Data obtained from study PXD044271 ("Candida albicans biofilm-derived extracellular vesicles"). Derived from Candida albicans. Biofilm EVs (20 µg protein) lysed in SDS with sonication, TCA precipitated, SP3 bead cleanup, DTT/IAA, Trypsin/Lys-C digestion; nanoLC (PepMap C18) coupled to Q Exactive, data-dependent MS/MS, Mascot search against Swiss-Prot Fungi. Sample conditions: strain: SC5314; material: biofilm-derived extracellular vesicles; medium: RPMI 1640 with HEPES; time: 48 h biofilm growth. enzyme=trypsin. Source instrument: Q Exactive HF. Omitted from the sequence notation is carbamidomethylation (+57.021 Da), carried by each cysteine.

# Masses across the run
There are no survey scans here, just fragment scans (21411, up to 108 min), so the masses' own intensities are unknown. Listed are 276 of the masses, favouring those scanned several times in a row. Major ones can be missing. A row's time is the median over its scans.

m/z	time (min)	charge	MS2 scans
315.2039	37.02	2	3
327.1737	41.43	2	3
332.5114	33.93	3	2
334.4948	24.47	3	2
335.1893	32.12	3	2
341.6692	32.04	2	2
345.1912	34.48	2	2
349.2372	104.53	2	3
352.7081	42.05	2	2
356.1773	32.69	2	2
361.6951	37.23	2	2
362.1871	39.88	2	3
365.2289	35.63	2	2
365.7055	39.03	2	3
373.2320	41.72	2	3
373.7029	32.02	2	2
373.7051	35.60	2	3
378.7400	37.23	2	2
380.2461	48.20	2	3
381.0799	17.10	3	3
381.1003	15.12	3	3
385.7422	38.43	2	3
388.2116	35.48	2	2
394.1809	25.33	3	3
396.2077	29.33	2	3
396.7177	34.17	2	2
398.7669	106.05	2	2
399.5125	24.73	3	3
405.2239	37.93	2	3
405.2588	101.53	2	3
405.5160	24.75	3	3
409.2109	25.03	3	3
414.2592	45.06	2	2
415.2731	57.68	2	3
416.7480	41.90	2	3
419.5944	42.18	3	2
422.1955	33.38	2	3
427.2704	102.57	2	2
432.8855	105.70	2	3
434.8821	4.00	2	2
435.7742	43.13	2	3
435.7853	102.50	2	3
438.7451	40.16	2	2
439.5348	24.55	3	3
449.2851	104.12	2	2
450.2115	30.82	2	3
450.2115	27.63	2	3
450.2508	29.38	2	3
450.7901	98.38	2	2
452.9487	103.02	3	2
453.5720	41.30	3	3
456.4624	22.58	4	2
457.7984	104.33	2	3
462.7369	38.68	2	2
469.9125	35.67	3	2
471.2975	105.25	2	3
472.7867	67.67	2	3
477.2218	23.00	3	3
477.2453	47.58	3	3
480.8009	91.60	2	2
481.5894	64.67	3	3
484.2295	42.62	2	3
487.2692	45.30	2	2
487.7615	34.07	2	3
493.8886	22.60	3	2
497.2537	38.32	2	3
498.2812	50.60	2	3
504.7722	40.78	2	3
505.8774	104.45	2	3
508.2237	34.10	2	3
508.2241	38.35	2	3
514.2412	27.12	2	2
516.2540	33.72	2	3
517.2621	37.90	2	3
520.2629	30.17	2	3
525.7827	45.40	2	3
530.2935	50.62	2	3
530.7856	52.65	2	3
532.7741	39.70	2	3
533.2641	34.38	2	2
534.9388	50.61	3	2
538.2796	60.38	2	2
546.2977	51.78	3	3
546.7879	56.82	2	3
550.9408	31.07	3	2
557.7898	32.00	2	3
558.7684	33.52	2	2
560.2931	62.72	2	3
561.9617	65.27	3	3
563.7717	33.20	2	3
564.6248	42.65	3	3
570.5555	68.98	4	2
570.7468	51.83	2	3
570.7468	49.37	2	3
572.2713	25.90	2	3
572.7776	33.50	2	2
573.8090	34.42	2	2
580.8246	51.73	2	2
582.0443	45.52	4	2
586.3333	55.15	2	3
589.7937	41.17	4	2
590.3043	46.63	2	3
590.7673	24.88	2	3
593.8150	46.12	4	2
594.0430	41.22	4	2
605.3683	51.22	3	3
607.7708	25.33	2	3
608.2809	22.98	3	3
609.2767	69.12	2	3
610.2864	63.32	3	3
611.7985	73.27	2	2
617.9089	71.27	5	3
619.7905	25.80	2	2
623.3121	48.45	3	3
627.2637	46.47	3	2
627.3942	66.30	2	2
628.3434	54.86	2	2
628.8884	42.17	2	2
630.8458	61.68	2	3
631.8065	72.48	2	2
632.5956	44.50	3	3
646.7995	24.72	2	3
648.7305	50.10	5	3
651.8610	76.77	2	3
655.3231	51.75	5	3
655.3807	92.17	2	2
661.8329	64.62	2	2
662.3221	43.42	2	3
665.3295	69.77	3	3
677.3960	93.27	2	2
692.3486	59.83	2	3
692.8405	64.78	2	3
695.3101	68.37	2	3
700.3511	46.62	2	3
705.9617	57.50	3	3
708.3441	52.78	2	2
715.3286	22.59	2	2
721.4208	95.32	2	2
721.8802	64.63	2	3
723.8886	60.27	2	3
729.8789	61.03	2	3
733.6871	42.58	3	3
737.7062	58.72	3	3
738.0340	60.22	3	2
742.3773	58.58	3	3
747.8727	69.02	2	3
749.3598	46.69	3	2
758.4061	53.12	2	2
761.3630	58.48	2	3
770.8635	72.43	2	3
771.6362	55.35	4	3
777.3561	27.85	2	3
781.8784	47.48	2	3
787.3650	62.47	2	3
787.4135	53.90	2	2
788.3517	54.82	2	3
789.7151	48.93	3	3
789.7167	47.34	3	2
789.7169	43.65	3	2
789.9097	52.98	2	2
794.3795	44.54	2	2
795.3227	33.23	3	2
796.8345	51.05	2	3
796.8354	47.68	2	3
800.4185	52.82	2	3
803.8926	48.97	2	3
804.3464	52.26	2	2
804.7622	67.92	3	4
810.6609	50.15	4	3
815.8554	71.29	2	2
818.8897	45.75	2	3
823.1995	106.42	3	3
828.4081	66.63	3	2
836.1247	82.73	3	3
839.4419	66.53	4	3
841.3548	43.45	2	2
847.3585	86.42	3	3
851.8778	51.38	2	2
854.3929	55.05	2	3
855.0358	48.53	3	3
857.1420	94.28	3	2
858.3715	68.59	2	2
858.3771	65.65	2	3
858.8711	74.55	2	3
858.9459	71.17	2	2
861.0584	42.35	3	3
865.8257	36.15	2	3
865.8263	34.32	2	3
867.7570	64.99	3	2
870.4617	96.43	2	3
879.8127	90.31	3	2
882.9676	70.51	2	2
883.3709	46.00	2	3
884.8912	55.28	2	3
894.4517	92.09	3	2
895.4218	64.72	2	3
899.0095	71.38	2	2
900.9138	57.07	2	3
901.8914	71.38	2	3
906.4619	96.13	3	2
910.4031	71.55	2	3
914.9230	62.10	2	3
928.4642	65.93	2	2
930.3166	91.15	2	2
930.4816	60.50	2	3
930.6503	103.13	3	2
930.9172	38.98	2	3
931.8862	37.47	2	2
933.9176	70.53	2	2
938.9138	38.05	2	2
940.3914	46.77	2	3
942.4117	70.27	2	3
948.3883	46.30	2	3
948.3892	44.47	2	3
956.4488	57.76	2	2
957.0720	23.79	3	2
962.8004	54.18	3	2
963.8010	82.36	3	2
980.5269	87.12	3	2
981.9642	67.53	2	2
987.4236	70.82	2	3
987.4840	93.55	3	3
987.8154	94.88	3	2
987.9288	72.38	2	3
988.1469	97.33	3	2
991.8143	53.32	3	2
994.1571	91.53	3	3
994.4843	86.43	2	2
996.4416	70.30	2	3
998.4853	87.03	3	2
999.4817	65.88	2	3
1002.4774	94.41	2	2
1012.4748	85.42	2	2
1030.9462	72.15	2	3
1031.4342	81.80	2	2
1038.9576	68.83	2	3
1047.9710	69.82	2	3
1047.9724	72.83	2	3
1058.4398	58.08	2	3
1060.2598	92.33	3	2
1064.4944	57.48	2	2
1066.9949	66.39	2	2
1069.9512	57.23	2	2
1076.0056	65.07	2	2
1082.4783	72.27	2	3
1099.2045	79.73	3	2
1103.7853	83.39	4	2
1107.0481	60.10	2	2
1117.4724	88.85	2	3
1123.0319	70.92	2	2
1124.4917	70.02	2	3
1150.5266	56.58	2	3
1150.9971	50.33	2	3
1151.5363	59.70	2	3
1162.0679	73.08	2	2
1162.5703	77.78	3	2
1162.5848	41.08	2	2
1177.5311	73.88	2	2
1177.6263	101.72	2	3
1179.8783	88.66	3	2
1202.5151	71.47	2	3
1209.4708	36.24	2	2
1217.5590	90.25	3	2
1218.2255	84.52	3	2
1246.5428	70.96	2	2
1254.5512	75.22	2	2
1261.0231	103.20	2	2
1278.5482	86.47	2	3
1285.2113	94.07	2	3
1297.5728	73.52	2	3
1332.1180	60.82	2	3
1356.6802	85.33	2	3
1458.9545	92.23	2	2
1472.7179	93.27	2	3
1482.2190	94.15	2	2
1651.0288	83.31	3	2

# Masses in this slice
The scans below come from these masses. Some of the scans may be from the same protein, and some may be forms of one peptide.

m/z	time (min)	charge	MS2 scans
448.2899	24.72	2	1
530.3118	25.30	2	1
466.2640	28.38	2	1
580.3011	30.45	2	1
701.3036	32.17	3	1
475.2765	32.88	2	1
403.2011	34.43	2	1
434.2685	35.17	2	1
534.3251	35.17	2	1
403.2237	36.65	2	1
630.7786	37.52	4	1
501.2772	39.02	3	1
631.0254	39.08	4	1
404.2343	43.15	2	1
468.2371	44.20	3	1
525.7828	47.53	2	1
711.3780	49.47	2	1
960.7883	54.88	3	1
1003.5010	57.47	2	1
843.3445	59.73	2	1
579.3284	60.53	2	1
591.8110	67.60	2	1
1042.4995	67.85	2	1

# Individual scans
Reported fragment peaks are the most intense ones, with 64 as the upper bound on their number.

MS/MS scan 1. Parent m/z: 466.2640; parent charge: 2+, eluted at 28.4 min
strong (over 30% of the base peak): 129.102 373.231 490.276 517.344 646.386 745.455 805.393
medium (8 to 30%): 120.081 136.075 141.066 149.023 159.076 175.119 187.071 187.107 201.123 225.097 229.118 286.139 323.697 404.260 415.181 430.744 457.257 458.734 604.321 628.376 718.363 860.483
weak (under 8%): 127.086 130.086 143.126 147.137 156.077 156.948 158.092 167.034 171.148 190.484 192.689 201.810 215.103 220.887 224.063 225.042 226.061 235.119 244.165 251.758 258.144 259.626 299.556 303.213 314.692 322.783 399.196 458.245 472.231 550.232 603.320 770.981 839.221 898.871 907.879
Candidate: ADVELTKR 99%
Fragment ions:
158.092 y1-17
159.076 a2
175.119 y1
187.071 b2
187.107 int DV-28
201.123 int VE-28
215.103 int DV
229.118 int VE
258.144 a3
286.139 b3
303.213 y2
314.692 y5-18^2
323.697 y5^2
373.231 y6^2
404.260 y3
415.181 b4
430.744 y7^2
457.257 precursor-18^2
517.344 y4
628.376 y5-18
646.386 y5
745.455 y6
860.483 y7

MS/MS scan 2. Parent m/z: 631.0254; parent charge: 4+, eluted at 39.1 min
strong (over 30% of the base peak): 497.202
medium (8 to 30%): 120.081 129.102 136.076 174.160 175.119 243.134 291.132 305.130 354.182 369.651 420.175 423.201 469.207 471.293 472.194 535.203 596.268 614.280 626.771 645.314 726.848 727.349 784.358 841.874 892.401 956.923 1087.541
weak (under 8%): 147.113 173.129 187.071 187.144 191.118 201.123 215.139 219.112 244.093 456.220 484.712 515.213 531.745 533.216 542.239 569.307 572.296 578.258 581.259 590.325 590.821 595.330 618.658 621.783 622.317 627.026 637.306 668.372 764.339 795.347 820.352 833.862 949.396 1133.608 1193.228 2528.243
Candidate: HGNYHETN[Deamidated]DYPQEIDNRFDR 99%
Fragment ions:
120.081 immonium F
136.076 immonium Y
175.119 y1
219.112 y3^2
305.130 b5^2
354.182 y5^2
369.651 b6^2
420.175 b7^2
472.194 b4
535.203 b9^2
626.771 precursor-17^4
627.026 precursor-17^4 iso1
645.314 y10^2
726.848 y11^2
727.349 y11^2 iso1
784.358 y12^2
795.347 y19^3
841.874 y13^2
892.401 y14^2
956.923 y15^2

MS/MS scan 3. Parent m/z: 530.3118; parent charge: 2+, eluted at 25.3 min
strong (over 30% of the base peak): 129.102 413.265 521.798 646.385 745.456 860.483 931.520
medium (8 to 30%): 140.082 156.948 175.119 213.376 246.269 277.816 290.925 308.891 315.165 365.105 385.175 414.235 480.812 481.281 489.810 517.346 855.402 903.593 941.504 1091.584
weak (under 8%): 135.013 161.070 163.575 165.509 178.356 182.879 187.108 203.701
Compared with scan 1, the neutral mass is about 128.10 Da heavier. The peaks in common include scan 1's y1, y4, y5, y6 and y7. Moved by the same mass: that scan's b2 to 315.165 (b3 here), b3 to 414.235 (b4 here).
Candidate: KADVELTKR 99%
Fragment ions:
175.119 y1
315.165 b3
414.235 b4
517.346 y4
521.798 precursor-17^2
646.385 y5
745.456 y6
860.483 y7
931.520 y8

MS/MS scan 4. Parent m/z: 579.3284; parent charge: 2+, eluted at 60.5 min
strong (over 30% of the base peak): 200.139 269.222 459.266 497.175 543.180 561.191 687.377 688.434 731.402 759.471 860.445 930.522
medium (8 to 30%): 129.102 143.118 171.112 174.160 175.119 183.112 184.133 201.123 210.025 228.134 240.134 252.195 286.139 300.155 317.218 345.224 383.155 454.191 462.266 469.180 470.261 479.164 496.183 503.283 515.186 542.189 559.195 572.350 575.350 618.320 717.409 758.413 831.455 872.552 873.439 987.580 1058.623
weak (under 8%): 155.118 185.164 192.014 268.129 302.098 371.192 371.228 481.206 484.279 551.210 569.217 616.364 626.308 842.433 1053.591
Candidate: NIVNTLADLGK 99%
Fragment ions:
129.102 y1-18
200.139 a2
228.134 b2
317.218 y3
503.283 y5
616.364 y6
717.409 y7
831.455 y8
930.522 y9

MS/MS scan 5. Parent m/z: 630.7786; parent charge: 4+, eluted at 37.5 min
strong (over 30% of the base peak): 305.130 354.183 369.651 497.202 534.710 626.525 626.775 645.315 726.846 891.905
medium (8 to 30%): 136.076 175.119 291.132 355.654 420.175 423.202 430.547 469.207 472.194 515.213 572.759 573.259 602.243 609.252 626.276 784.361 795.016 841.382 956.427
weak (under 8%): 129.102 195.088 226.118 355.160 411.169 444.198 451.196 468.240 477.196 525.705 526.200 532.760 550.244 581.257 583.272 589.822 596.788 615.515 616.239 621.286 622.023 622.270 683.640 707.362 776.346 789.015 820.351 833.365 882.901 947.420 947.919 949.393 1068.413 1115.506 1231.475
Against scan 2, this peptide measures about 0.99 Da lighter. The peaks in common include scan 2's b5^2, b6^2, b7^2, y1, y5^2, y10^2, y11^2 and y12^2. Moved by the same mass, divided by the ion's charge: scan 2's b9^2 to 534.710, y13^2 to 841.382, y14^2 to 891.905, y15^2 to 956.427, y19^3 to 795.016.
Candidate: HGNYHETNDYPQEIDNRFDR 99%
Fragment ions:
136.076 immonium Y
175.119 y1
195.088 b2
226.118 int PQ
305.130 b5^2
354.183 y5^2
355.160 int PQE
369.651 b6^2
420.175 b7^2
430.547 y10^3
444.198 a4
468.240 y7^2
472.194 b4
477.196 b8^2
525.705 b9-18^2
526.200 b9-17^2
532.760 y8^2
534.710 b9^2
581.257 a5
583.272 int PQEID
596.788 y9^2
609.252 b5
616.239 b10^2
626.276 precursor-18^4
626.525 precursor-17^4
626.775 precursor-17^4 iso1
645.315 y10^2
683.640 y16^3
707.362 y5
726.846 y11^2
784.361 y12^2
795.016 y19^3
841.382 y13^2
882.901 y14-18^2
891.905 y14^2
947.420 y15-18^2
947.919 y15-17^2
956.427 y15^2
1068.413 b9
1231.475 b10

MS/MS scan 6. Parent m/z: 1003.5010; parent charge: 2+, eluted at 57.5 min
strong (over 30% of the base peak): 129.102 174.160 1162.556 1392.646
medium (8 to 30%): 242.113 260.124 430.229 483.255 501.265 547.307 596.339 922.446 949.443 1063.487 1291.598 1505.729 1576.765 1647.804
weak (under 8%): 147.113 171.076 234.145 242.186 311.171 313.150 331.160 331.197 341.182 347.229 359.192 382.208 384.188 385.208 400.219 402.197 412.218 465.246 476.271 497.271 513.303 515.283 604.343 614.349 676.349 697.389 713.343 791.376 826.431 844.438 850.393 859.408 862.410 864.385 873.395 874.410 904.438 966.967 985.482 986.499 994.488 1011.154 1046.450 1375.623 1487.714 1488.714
Candidate: TSAVAALTEVNSADEAELSK 99%
Fragment ions:
129.102 y1-18
147.113 y1
171.076 b2-18
234.145 y2
242.113 b3-18
260.124 b3
331.197 a4
341.182 b4-18
347.229 y3
359.192 b4
412.218 b5-18
430.229 b5
476.271 y4
483.255 b6-18
501.265 b6
547.307 y5
596.339 b7-18
614.349 b7
676.349 y6
697.389 b8-18
791.376 y7
826.431 b9-18
844.438 b9
862.410 y8
949.443 y9
994.488 precursor-18^2
1063.487 y10
1162.556 y11
1291.598 y12
1375.623 y13-17
1392.646 y13
1487.714 y14-18
1488.714 y14-17
1505.729 y14
1576.765 y15
1647.804 y16

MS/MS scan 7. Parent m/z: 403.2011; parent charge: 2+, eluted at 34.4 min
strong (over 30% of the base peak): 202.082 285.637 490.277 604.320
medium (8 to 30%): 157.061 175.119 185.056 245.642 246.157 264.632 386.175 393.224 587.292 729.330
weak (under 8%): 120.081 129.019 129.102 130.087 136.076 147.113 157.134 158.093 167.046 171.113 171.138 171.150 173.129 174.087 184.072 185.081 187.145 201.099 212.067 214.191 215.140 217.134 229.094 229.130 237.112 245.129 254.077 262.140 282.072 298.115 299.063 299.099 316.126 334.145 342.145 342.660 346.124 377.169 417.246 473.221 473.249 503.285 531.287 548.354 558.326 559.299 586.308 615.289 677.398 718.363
Candidate: SNNPFAR 99%
Fragment ions:
120.081 immonium F
158.093 y1-17
174.087 a2
175.119 y1
184.072 b2-18
185.056 b2-17
201.099 int NN-28
202.082 b2
217.134 int PF-28
229.094 int NN
229.130 y2-17
245.129 int PF
245.642 y4^2
246.157 y2
298.115 b3-18
299.099 b3-17
316.126 b3
393.224 y3
473.249 y4-17
490.277 y4
587.292 y5-17
604.320 y5
718.363 y6

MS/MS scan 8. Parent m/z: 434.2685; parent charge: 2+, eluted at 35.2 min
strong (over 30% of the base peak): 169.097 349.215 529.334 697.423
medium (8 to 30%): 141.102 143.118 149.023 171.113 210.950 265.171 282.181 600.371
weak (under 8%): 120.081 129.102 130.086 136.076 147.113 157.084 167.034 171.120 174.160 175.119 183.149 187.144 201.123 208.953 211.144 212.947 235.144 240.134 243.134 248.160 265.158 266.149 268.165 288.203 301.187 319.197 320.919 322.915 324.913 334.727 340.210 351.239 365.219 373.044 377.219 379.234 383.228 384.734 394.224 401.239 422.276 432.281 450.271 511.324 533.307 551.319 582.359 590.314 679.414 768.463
Candidate: VAPAPLATK 99%
Fragment ions:
129.102 y1-18
130.086 y1-17
141.102 int AP-28
143.118 a2
147.113 y1
169.097 int AP
171.113 b2
183.149 int PL-28
211.144 int PL
240.134 int APA
248.160 y2
265.171 y5^2
266.149 int PAP
268.165 b3
282.181 int APL
301.187 y3-18
319.197 y3
340.210 y7-18^2
349.215 y7^2
379.234 int PAPL
383.228 int PLAT
384.734 y8^2
432.281 y4
450.271 int PAPLA
511.324 y5-18
529.334 y5
551.319 int PAPLAT
582.359 y6-18
600.371 y6
679.414 y7-18
697.423 y7
768.463 y8

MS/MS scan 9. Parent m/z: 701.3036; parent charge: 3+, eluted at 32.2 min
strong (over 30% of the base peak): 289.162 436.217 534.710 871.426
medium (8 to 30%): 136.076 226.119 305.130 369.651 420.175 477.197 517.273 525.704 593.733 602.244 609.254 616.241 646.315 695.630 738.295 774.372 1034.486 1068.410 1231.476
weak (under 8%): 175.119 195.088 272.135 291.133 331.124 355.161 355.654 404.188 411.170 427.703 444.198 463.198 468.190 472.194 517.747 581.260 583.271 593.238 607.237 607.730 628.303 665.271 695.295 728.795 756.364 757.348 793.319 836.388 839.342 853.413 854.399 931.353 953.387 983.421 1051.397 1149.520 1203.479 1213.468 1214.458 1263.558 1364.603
Against scan 5, this peptide measures about 418.20 Da lighter. Recurring here: scan 5's b6^2, b7^2, b8^2, b9, b9^2, b10, b10^2 and y1. Moved by the same mass, divided by the ion's charge: that scan's y5 to 289.162 (y2 here), y10^2 to 436.217 (y7^2 here), y11^2 to 517.747 (y8^2 here).
Candidate: HGNYHETNDYPQEIDNR 99%
Fragment ions:
136.076 immonium Y
175.119 y1
195.088 b2
226.119 int PQ
272.135 y2-17
289.162 y2
305.130 b5^2
331.124 int TND
355.161 int PQE
369.651 b6^2
404.188 y3
411.170 b7-18^2
420.175 b7^2
427.703 y7-17^2
436.217 y7^2
444.198 a4
468.190 b8-18^2
472.194 b4
477.197 b8^2
517.273 y4
517.747 y8^2
525.704 b9-18^2
534.710 b9^2
581.260 a5
583.271 int PQEID
607.237 b10-18^2
607.730 b10-17^2
609.254 b5
616.241 b10^2
628.303 y5-18
646.315 y5
695.295 precursor-18^3
695.630 precursor-17^3
728.795 b12^2
738.295 b6
756.364 y6-18
757.348 y6-17
774.372 y6
793.319 b13^2
839.342 b7
853.413 y7-18
854.399 y7-17
871.426 y7
953.387 b8
1034.486 y8
1068.410 b9
1149.520 y9
1203.479 a10
1213.468 b10-18
1214.458 b10-17
1231.476 b10
1263.558 y10
1364.603 y11

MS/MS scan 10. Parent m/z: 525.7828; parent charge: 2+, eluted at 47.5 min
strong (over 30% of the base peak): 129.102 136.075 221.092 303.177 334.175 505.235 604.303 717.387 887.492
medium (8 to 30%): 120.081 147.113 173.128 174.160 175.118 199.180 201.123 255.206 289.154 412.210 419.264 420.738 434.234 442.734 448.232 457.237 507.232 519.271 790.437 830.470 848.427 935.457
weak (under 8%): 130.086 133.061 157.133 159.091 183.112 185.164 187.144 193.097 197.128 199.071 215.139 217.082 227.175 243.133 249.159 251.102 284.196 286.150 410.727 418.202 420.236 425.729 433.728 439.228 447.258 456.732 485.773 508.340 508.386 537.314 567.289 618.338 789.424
Candidate: YGLLVSDQR 99%
Fragment ions:
136.075 immonium Y
175.118 y1
193.097 a2
199.180 int LL-28
221.092 b2
227.175 int LL
284.196 int GLL
286.150 y2-17
303.177 y2
334.175 b3
418.202 y3
419.264 a4
447.258 b4
505.235 y4
604.303 y5
717.387 y6
830.470 y7
887.492 y8

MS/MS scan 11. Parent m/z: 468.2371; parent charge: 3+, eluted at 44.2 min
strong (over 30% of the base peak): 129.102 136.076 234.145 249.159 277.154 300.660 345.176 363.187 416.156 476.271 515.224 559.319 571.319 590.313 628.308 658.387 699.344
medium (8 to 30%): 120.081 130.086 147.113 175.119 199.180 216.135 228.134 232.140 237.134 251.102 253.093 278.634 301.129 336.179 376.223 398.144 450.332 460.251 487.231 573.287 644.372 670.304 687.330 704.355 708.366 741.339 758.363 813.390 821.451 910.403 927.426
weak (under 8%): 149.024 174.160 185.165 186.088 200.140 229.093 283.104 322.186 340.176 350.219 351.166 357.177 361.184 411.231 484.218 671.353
Candidate: DYHVLANNLESK 99%
Fragment ions:
129.102 y1-18
130.086 y1-17
136.076 immonium Y
147.113 y1
186.088 int AN
200.140 int NL-28
216.135 y2-18
228.134 int NL
229.093 int NN
234.145 y2
237.134 int HV
251.102 a2
301.129 int YH
345.176 y3-18
350.219 int HVL
357.177 int NLE
363.187 y3
398.144 b3-18
416.156 b3
476.271 y4
487.231 a4
515.224 b4
573.287 y5-17
590.313 y5
628.308 b5
671.353 a6
687.330 y6-17
699.344 b6
704.355 y6
758.363 y7-17
813.390 b7
910.403 b8-17
927.426 b8

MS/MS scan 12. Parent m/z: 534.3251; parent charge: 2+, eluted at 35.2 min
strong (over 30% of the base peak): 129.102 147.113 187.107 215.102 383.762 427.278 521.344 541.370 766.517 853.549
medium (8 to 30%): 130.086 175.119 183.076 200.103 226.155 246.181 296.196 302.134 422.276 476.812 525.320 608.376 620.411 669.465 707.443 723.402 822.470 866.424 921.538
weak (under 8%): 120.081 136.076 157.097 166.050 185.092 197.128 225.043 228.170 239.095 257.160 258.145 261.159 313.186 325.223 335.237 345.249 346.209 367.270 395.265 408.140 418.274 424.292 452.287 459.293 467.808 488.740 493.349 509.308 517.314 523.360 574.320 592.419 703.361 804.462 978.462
Candidate: DVSPKPVVVK 99%
Fragment ions:
129.102 y1-18
130.086 y1-17
147.113 y1
157.097 int SP-28
185.092 int SP
187.107 a2
197.128 int PV
215.102 b2
226.155 int PK
228.170 y2-18
246.181 y2
296.196 int PVV
302.134 b3
313.186 int SPK
325.223 int KPV
335.237 y6^2
345.249 y3
383.762 y7^2
395.265 int PVVV
418.274 y8-18^2
422.276 int PKPV
424.292 int KPVV
427.278 y8^2
467.808 y9-18^2
476.812 y9^2
521.344 int PKPVV
525.320 precursor-18^2
541.370 y5
620.411 int PKPVVV
669.465 y6
723.402 b7
766.517 y7
804.462 b8-18
822.470 b8
853.549 y8
921.538 b9

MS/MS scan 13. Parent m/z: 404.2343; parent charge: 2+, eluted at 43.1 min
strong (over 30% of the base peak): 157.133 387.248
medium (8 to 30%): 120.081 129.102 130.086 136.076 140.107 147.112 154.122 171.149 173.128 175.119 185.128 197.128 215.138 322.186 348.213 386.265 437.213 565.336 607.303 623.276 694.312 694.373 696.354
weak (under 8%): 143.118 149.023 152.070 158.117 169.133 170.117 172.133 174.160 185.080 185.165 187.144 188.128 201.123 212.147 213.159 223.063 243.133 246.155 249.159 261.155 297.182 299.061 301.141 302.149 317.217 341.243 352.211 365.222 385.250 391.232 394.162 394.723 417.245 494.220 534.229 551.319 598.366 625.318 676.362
Candidate: IEFTAVK 85%
Fragment ions:
120.081 immonium F
129.102 y1-18
130.086 y1-17
147.112 y1
201.123 y4-17^2
215.138 a2
243.133 b2
317.217 y3
565.336 y5
676.362 y6-18
694.373 y6

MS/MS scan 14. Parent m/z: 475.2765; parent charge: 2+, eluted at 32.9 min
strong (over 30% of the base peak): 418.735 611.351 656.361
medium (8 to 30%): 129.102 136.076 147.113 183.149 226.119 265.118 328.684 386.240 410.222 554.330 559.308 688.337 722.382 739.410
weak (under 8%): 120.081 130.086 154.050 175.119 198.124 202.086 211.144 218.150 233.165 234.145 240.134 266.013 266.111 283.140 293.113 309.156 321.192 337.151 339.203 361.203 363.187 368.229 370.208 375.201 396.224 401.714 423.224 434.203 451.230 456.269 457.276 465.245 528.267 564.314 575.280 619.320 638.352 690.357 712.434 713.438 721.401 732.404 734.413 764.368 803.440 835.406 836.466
Candidate: LPQGPAPAAK 99%
Fragment ions:
129.102 y1-18
130.086 y1-17
147.113 y1
183.149 a2
198.124 int PQ-28
211.144 b2
218.150 y2
226.119 int PQ
240.134 int APA
283.140 int PQG
321.192 b3-18
339.203 b3
368.229 y4-18
370.208 y8^2
386.240 y4
396.224 b4
410.222 y9-17^2
418.735 y9^2
451.230 int PQGPA
457.276 y5
554.330 y6
564.314 b6
611.351 y7
722.382 y8-17
732.404 b8
739.410 y8
803.440 b9
836.466 y9

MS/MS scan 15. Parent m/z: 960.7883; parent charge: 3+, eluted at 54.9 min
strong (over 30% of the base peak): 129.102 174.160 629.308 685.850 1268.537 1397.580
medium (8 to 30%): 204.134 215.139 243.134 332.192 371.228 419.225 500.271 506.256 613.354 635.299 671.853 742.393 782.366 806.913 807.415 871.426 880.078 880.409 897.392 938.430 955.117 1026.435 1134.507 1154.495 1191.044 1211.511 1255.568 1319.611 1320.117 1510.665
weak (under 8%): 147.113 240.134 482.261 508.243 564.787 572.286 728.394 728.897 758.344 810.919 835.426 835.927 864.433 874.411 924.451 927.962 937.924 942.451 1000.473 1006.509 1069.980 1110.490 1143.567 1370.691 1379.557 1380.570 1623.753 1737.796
Candidate: LEKEIETYHNLLEGGQEDFESSGAGK 99%
Fragment ions:
129.102 y1-18
147.113 y1
204.134 y2
215.139 a2
243.134 b2
332.192 y4
371.228 b3
419.225 y5
482.261 b4-18
500.271 b4
506.256 y6
572.286 b9^2
613.354 b5
629.308 b10^2
635.299 y7
685.850 b11^2
742.393 b6
782.366 y8
806.913 b13^2
807.415 b13^2 iso1
835.426 b14^2
835.927 b14^2 iso1
880.078 y24^3
880.409 y24^3 iso1
897.392 y9
927.962 b16^2
937.924 y18^2
938.430 y18^2 iso1
955.117 precursor-17^3
1006.509 b8
1026.435 y10
1069.980 y20^2
1134.507 y21^2
1143.567 b9
1154.495 y11
1191.044 y22^2
1211.511 y12
1255.568 y23^2
1268.537 y13
1319.611 y24^2
1320.117 y24^2 iso1
1370.691 b11
1379.557 y14-18
1380.570 y14-18 iso1
1397.580 y14
1510.665 y15
1623.753 y16
1737.796 y17

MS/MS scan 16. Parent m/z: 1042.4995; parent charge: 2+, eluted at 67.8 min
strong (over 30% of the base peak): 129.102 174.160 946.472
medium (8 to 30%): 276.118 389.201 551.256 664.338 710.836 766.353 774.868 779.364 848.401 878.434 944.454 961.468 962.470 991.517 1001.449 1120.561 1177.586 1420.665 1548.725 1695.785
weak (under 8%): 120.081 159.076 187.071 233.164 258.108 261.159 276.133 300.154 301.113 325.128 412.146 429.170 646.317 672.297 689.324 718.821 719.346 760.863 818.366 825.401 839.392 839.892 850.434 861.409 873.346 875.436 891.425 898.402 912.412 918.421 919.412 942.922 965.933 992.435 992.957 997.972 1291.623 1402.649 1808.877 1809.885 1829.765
Candidate: no confident match

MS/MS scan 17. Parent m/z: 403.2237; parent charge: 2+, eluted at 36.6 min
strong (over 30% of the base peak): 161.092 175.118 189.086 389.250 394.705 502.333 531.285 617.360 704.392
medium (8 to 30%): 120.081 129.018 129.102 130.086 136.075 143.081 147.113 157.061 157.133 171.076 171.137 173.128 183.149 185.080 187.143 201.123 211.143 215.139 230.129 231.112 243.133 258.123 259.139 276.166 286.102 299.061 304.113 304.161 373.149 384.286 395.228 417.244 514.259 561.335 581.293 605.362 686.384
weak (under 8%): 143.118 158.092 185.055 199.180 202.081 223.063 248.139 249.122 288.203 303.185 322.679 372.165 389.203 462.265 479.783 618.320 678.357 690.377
Candidate: TSDLLTR 98%
Fragment ions:
158.092 y1-17
161.092 a2
171.076 b2-18
175.118 y1
187.143 int LT-28
189.086 b2
215.139 int LT
259.139 y2-17
276.166 y2
286.102 b3-18
304.113 b3
389.250 y3
502.333 y4
617.360 y5
686.384 y6-18
704.392 y6

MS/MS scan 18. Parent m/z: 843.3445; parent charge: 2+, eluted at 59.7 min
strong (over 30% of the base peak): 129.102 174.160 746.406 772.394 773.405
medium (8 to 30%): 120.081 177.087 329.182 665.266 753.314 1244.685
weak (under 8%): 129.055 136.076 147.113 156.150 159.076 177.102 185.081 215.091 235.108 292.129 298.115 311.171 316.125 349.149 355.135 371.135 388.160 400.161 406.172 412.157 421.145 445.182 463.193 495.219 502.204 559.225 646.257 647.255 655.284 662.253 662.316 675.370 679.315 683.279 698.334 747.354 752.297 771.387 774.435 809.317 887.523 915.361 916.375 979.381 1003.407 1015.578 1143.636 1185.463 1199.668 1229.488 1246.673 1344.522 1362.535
Candidate: GGGGSFGYSYGGGSGGGFSA 90%
Fragment ions:
120.081 immonium F
136.076 immonium Y
159.076 y2-18
177.087 y2
292.129 int GSF
298.115 b5-18
316.125 b5
349.149 int GGSF
445.182 b6-18
463.193 b6
495.219 y6
502.204 b7-18
655.284 a8
665.266 b8-18
683.279 b8
752.297 b9-18
753.314 y10
915.361 b10-18
916.375 y11
1003.407 y12
1344.522 b17-18
1362.535 b17

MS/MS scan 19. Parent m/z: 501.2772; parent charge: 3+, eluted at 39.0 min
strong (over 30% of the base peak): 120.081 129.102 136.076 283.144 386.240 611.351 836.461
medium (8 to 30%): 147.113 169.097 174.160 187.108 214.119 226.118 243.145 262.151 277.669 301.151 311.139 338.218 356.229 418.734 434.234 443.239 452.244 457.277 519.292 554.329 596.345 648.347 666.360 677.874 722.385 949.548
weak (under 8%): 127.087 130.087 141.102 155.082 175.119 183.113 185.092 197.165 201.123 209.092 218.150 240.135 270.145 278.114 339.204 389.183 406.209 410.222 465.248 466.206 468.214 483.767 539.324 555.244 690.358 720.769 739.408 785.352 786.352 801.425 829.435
Compared with scan 14, the neutral mass is about 552.27 Da heavier. Shared peaks include scan 14's y2, y4, y5, y6, y7, y8, y9 and y9^2.
Candidate: FYNKLPQGPAPAAK 99%
Fragment ions:
120.081 immonium F
127.087 int GP-28
129.102 y1-18
130.087 y1-17
136.076 immonium Y
141.102 int PA-28
147.113 y1
155.082 int GP
169.097 int PA
201.123 y2-17
218.150 y2
226.118 int PQ
240.135 int APA
243.145 int NK
277.669 y6^2
278.114 int YN
283.144 a2
311.139 b2
339.204 int LPQ
356.229 int NKL
386.240 y4
406.209 int YNK
410.222 y9-17^2
418.734 y9^2
457.277 y5
519.292 int YNKL
539.324 y11^2
554.329 y6
596.345 y12^2
611.351 y7
648.347 b5-18
666.360 b5
677.874 y13^2
722.385 y8-17
739.408 y8
836.461 y9
949.548 y10

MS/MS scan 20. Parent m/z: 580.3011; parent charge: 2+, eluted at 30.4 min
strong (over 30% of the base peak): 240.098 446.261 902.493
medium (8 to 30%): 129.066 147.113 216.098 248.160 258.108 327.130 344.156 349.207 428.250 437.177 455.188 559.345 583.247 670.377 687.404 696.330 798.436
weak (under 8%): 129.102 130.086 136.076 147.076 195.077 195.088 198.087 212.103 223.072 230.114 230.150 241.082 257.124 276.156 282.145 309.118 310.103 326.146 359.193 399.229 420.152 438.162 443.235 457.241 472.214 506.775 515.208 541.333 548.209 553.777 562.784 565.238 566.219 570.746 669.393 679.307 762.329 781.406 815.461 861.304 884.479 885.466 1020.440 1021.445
Candidate: EQSQQLPTTK 99%
Fragment ions:
129.102 y1-18
130.086 y1-17
147.113 y1
198.087 int QS-18
216.098 int QS
230.114 a2
230.150 y2-18
240.098 b2-18
241.082 b2-17
248.160 y2
257.124 int QQ
258.108 b2
326.146 int QSQ-18
327.130 b3-18
344.156 int QSQ
349.207 y3
399.229 y7-18^2
428.250 y4-18
443.235 y8-17^2
446.261 y4
455.188 b4-18
457.241 int SQQL
472.214 int QSQQ
506.775 y9-18^2
541.333 y5-18
559.345 y5
583.247 b5-18
669.393 y6-18
670.377 y6-17
687.404 y6
696.330 b6-18
798.436 y7-17
815.461 y7
884.479 y8-18
885.466 y8-17
902.493 y8

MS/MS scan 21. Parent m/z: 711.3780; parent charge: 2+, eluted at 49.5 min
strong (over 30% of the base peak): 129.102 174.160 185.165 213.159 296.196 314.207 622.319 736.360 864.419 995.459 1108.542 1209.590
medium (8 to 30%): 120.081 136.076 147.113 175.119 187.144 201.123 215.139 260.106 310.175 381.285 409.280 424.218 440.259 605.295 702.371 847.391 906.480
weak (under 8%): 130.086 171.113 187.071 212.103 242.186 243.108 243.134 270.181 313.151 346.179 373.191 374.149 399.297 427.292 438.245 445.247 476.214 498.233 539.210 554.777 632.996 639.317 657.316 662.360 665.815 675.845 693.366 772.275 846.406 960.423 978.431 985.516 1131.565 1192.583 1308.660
Candidate: IVTIMQNPTNYK 99%
Fragment ions:
129.102 y1-18
130.086 y1-17
136.076 immonium Y
147.113 y1
185.165 a2
187.144 int TI-28
201.123 int VT
212.103 int NP
213.159 b2
215.139 int TI
243.108 int QN
260.106 int MQ
296.196 b3-18
310.175 y2
313.151 int NPT
314.207 b3
346.179 int TIM
373.191 int IMQ
374.149 int MQN
399.297 a4
409.280 b4-18
424.218 y3
427.292 b4
445.247 int VTIM
476.214 int PTNY
498.233 y8^2
554.777 y9^2
605.295 y10^2
622.319 y5
702.371 precursor-18^2
736.360 y6
846.406 y7-18
847.391 y7-17
864.419 y7
978.431 y8-17
995.459 y8
1108.542 y9
1209.590 y10
1308.660 y11

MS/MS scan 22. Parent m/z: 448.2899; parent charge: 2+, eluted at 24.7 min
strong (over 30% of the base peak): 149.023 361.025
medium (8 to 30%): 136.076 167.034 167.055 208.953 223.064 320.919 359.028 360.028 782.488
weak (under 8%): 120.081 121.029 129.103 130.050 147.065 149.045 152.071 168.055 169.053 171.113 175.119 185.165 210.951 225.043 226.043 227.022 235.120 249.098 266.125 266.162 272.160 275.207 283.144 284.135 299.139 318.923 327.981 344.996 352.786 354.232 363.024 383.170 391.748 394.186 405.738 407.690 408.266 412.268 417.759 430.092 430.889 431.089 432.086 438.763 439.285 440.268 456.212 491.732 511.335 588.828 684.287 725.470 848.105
Candidate: LGTLVHKK 90%
Fragment ions:
129.103 y1-18
171.113 b2
272.160 b3
275.207 y2
354.232 y6-18^2
391.748 y7^2
412.268 y3
439.285 precursor-18^2
511.335 y4
725.470 y6
782.488 y7

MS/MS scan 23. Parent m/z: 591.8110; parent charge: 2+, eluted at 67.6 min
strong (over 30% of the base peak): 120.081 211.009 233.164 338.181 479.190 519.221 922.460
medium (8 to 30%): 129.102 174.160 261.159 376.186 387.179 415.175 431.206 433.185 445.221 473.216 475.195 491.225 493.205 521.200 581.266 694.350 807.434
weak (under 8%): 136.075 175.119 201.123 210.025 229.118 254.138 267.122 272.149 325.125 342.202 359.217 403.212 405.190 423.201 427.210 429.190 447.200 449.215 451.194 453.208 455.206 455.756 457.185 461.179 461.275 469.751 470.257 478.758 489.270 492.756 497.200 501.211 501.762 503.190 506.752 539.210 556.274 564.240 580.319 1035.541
Candidate: FLDLIQDYR 99%
Fragment ions:
120.081 immonium F
136.075 immonium Y
175.119 y1
201.123 int LD-28
229.118 int LD
233.164 a2
261.159 b2
338.181 y2
342.202 int LDL
376.186 b3
453.208 y3
461.275 a4
470.257 int DLIQ
489.270 b4
564.240 y4-17
581.266 y4
694.350 y5
807.434 y6
922.460 y7
1035.541 y8

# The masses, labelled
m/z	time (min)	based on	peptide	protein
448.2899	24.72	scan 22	LGTLVHKK	RPL8B (or a close relative)
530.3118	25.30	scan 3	KADVELTKR	RPS18
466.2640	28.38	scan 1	ADVELTKR	RPS18
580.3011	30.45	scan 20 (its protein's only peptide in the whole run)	EQSQQLPTTK	VRG4 (rests on one peptide)
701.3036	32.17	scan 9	HGNYHETNDYPQEIDNR	Uncharacterized protein (Q5AD19)
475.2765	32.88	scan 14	LPQGPAPAAK	ATP17
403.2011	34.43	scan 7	SNNPFAR	ATP17
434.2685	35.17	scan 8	VAPAPLATK	RPL8B (or a close relative)
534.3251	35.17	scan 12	DVSPKPVVVK	RPL8B (or a close relative)
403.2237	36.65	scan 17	TSDLLTR	SAC6
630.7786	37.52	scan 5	HGNYHETNDYPQEIDNRFDR	Uncharacterized protein (Q5AD19)
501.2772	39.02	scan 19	FYNKLPQGPAPAAK	ATP17
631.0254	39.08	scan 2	HGNYHETN[Deamidated]DYPQEIDNRFDR	Uncharacterized protein (Q5AD19)
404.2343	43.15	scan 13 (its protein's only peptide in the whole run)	IEFTAVK	Xaa-Pro aminopeptidase (A0A1D8PG26) (rests on one peptide)
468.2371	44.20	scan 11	DYHVLANNLESK	RPS18
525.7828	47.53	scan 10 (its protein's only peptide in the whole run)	YGLLVSDQR	Glucose-signaling factor 2 (A0A1D8PC56) (rests on one peptide)
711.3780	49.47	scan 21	IVTIMQNPTNYK	RPS18
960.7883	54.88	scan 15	LEKEIETYHNLLEGGQEDFESSGAGK	KRT9 of Homo sapiens (or a close relative), a contaminant
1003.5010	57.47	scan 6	TSAVAALTEVNSADEAELSK	RPL8B (or a close relative)
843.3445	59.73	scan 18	GGGGSFGYSYGGGSGGGFSA	KRT9 of Homo sapiens (or a close relative), a contaminant
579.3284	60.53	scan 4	NIVNTLADLGK	SAC6
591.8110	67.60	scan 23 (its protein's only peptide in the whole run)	FLDLIQDYR	SSO2 (rests on one peptide)
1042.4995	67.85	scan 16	unknown	-

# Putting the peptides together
- Scans 1, 3, 11 and 21: 4 peptides of Small ribosomal subunit protein uS13 (RPS18, A0A1D8PQQ5). These scans cover residues 49-57, 69-80 and 97-108 of its 145 residues.
- Scans 2, 5 and 9: 2 peptides of Uncharacterized protein (CAALFM_C200760CA, Q5AD19). These scans cover residues 80-99 of its 121 residues.
- Scans 4 and 17: 2 peptides of Fimbrin (SAC6, A0A1D8PPY8). These scans cover residues 348-354 and 524-534 of its 647 residues.
- Scans 6, 8, 12 and 22: 4 peptides of Large ribosomal subunit protein eL8B (RPL8B, Q5ANA1). These scans cover residues 8-16, 125-134 and 187-214 of its 262 residues. Each could also come from a close relative.
- Scans 7, 14 and 19: 3 peptides of F1F0 ATP synthase subunit f (ATP17, A0A1D8PRM5). These scans cover residues 38-51 and 53-59 of its 102 residues.
- Scans 15 and 18: 2 peptides of Keratin, type I cytoskeletal 9 (KRT9, P35527, Homo sapiens), a common contaminant. These scans cover residues 64-83 and 447-472 of its 623 residues.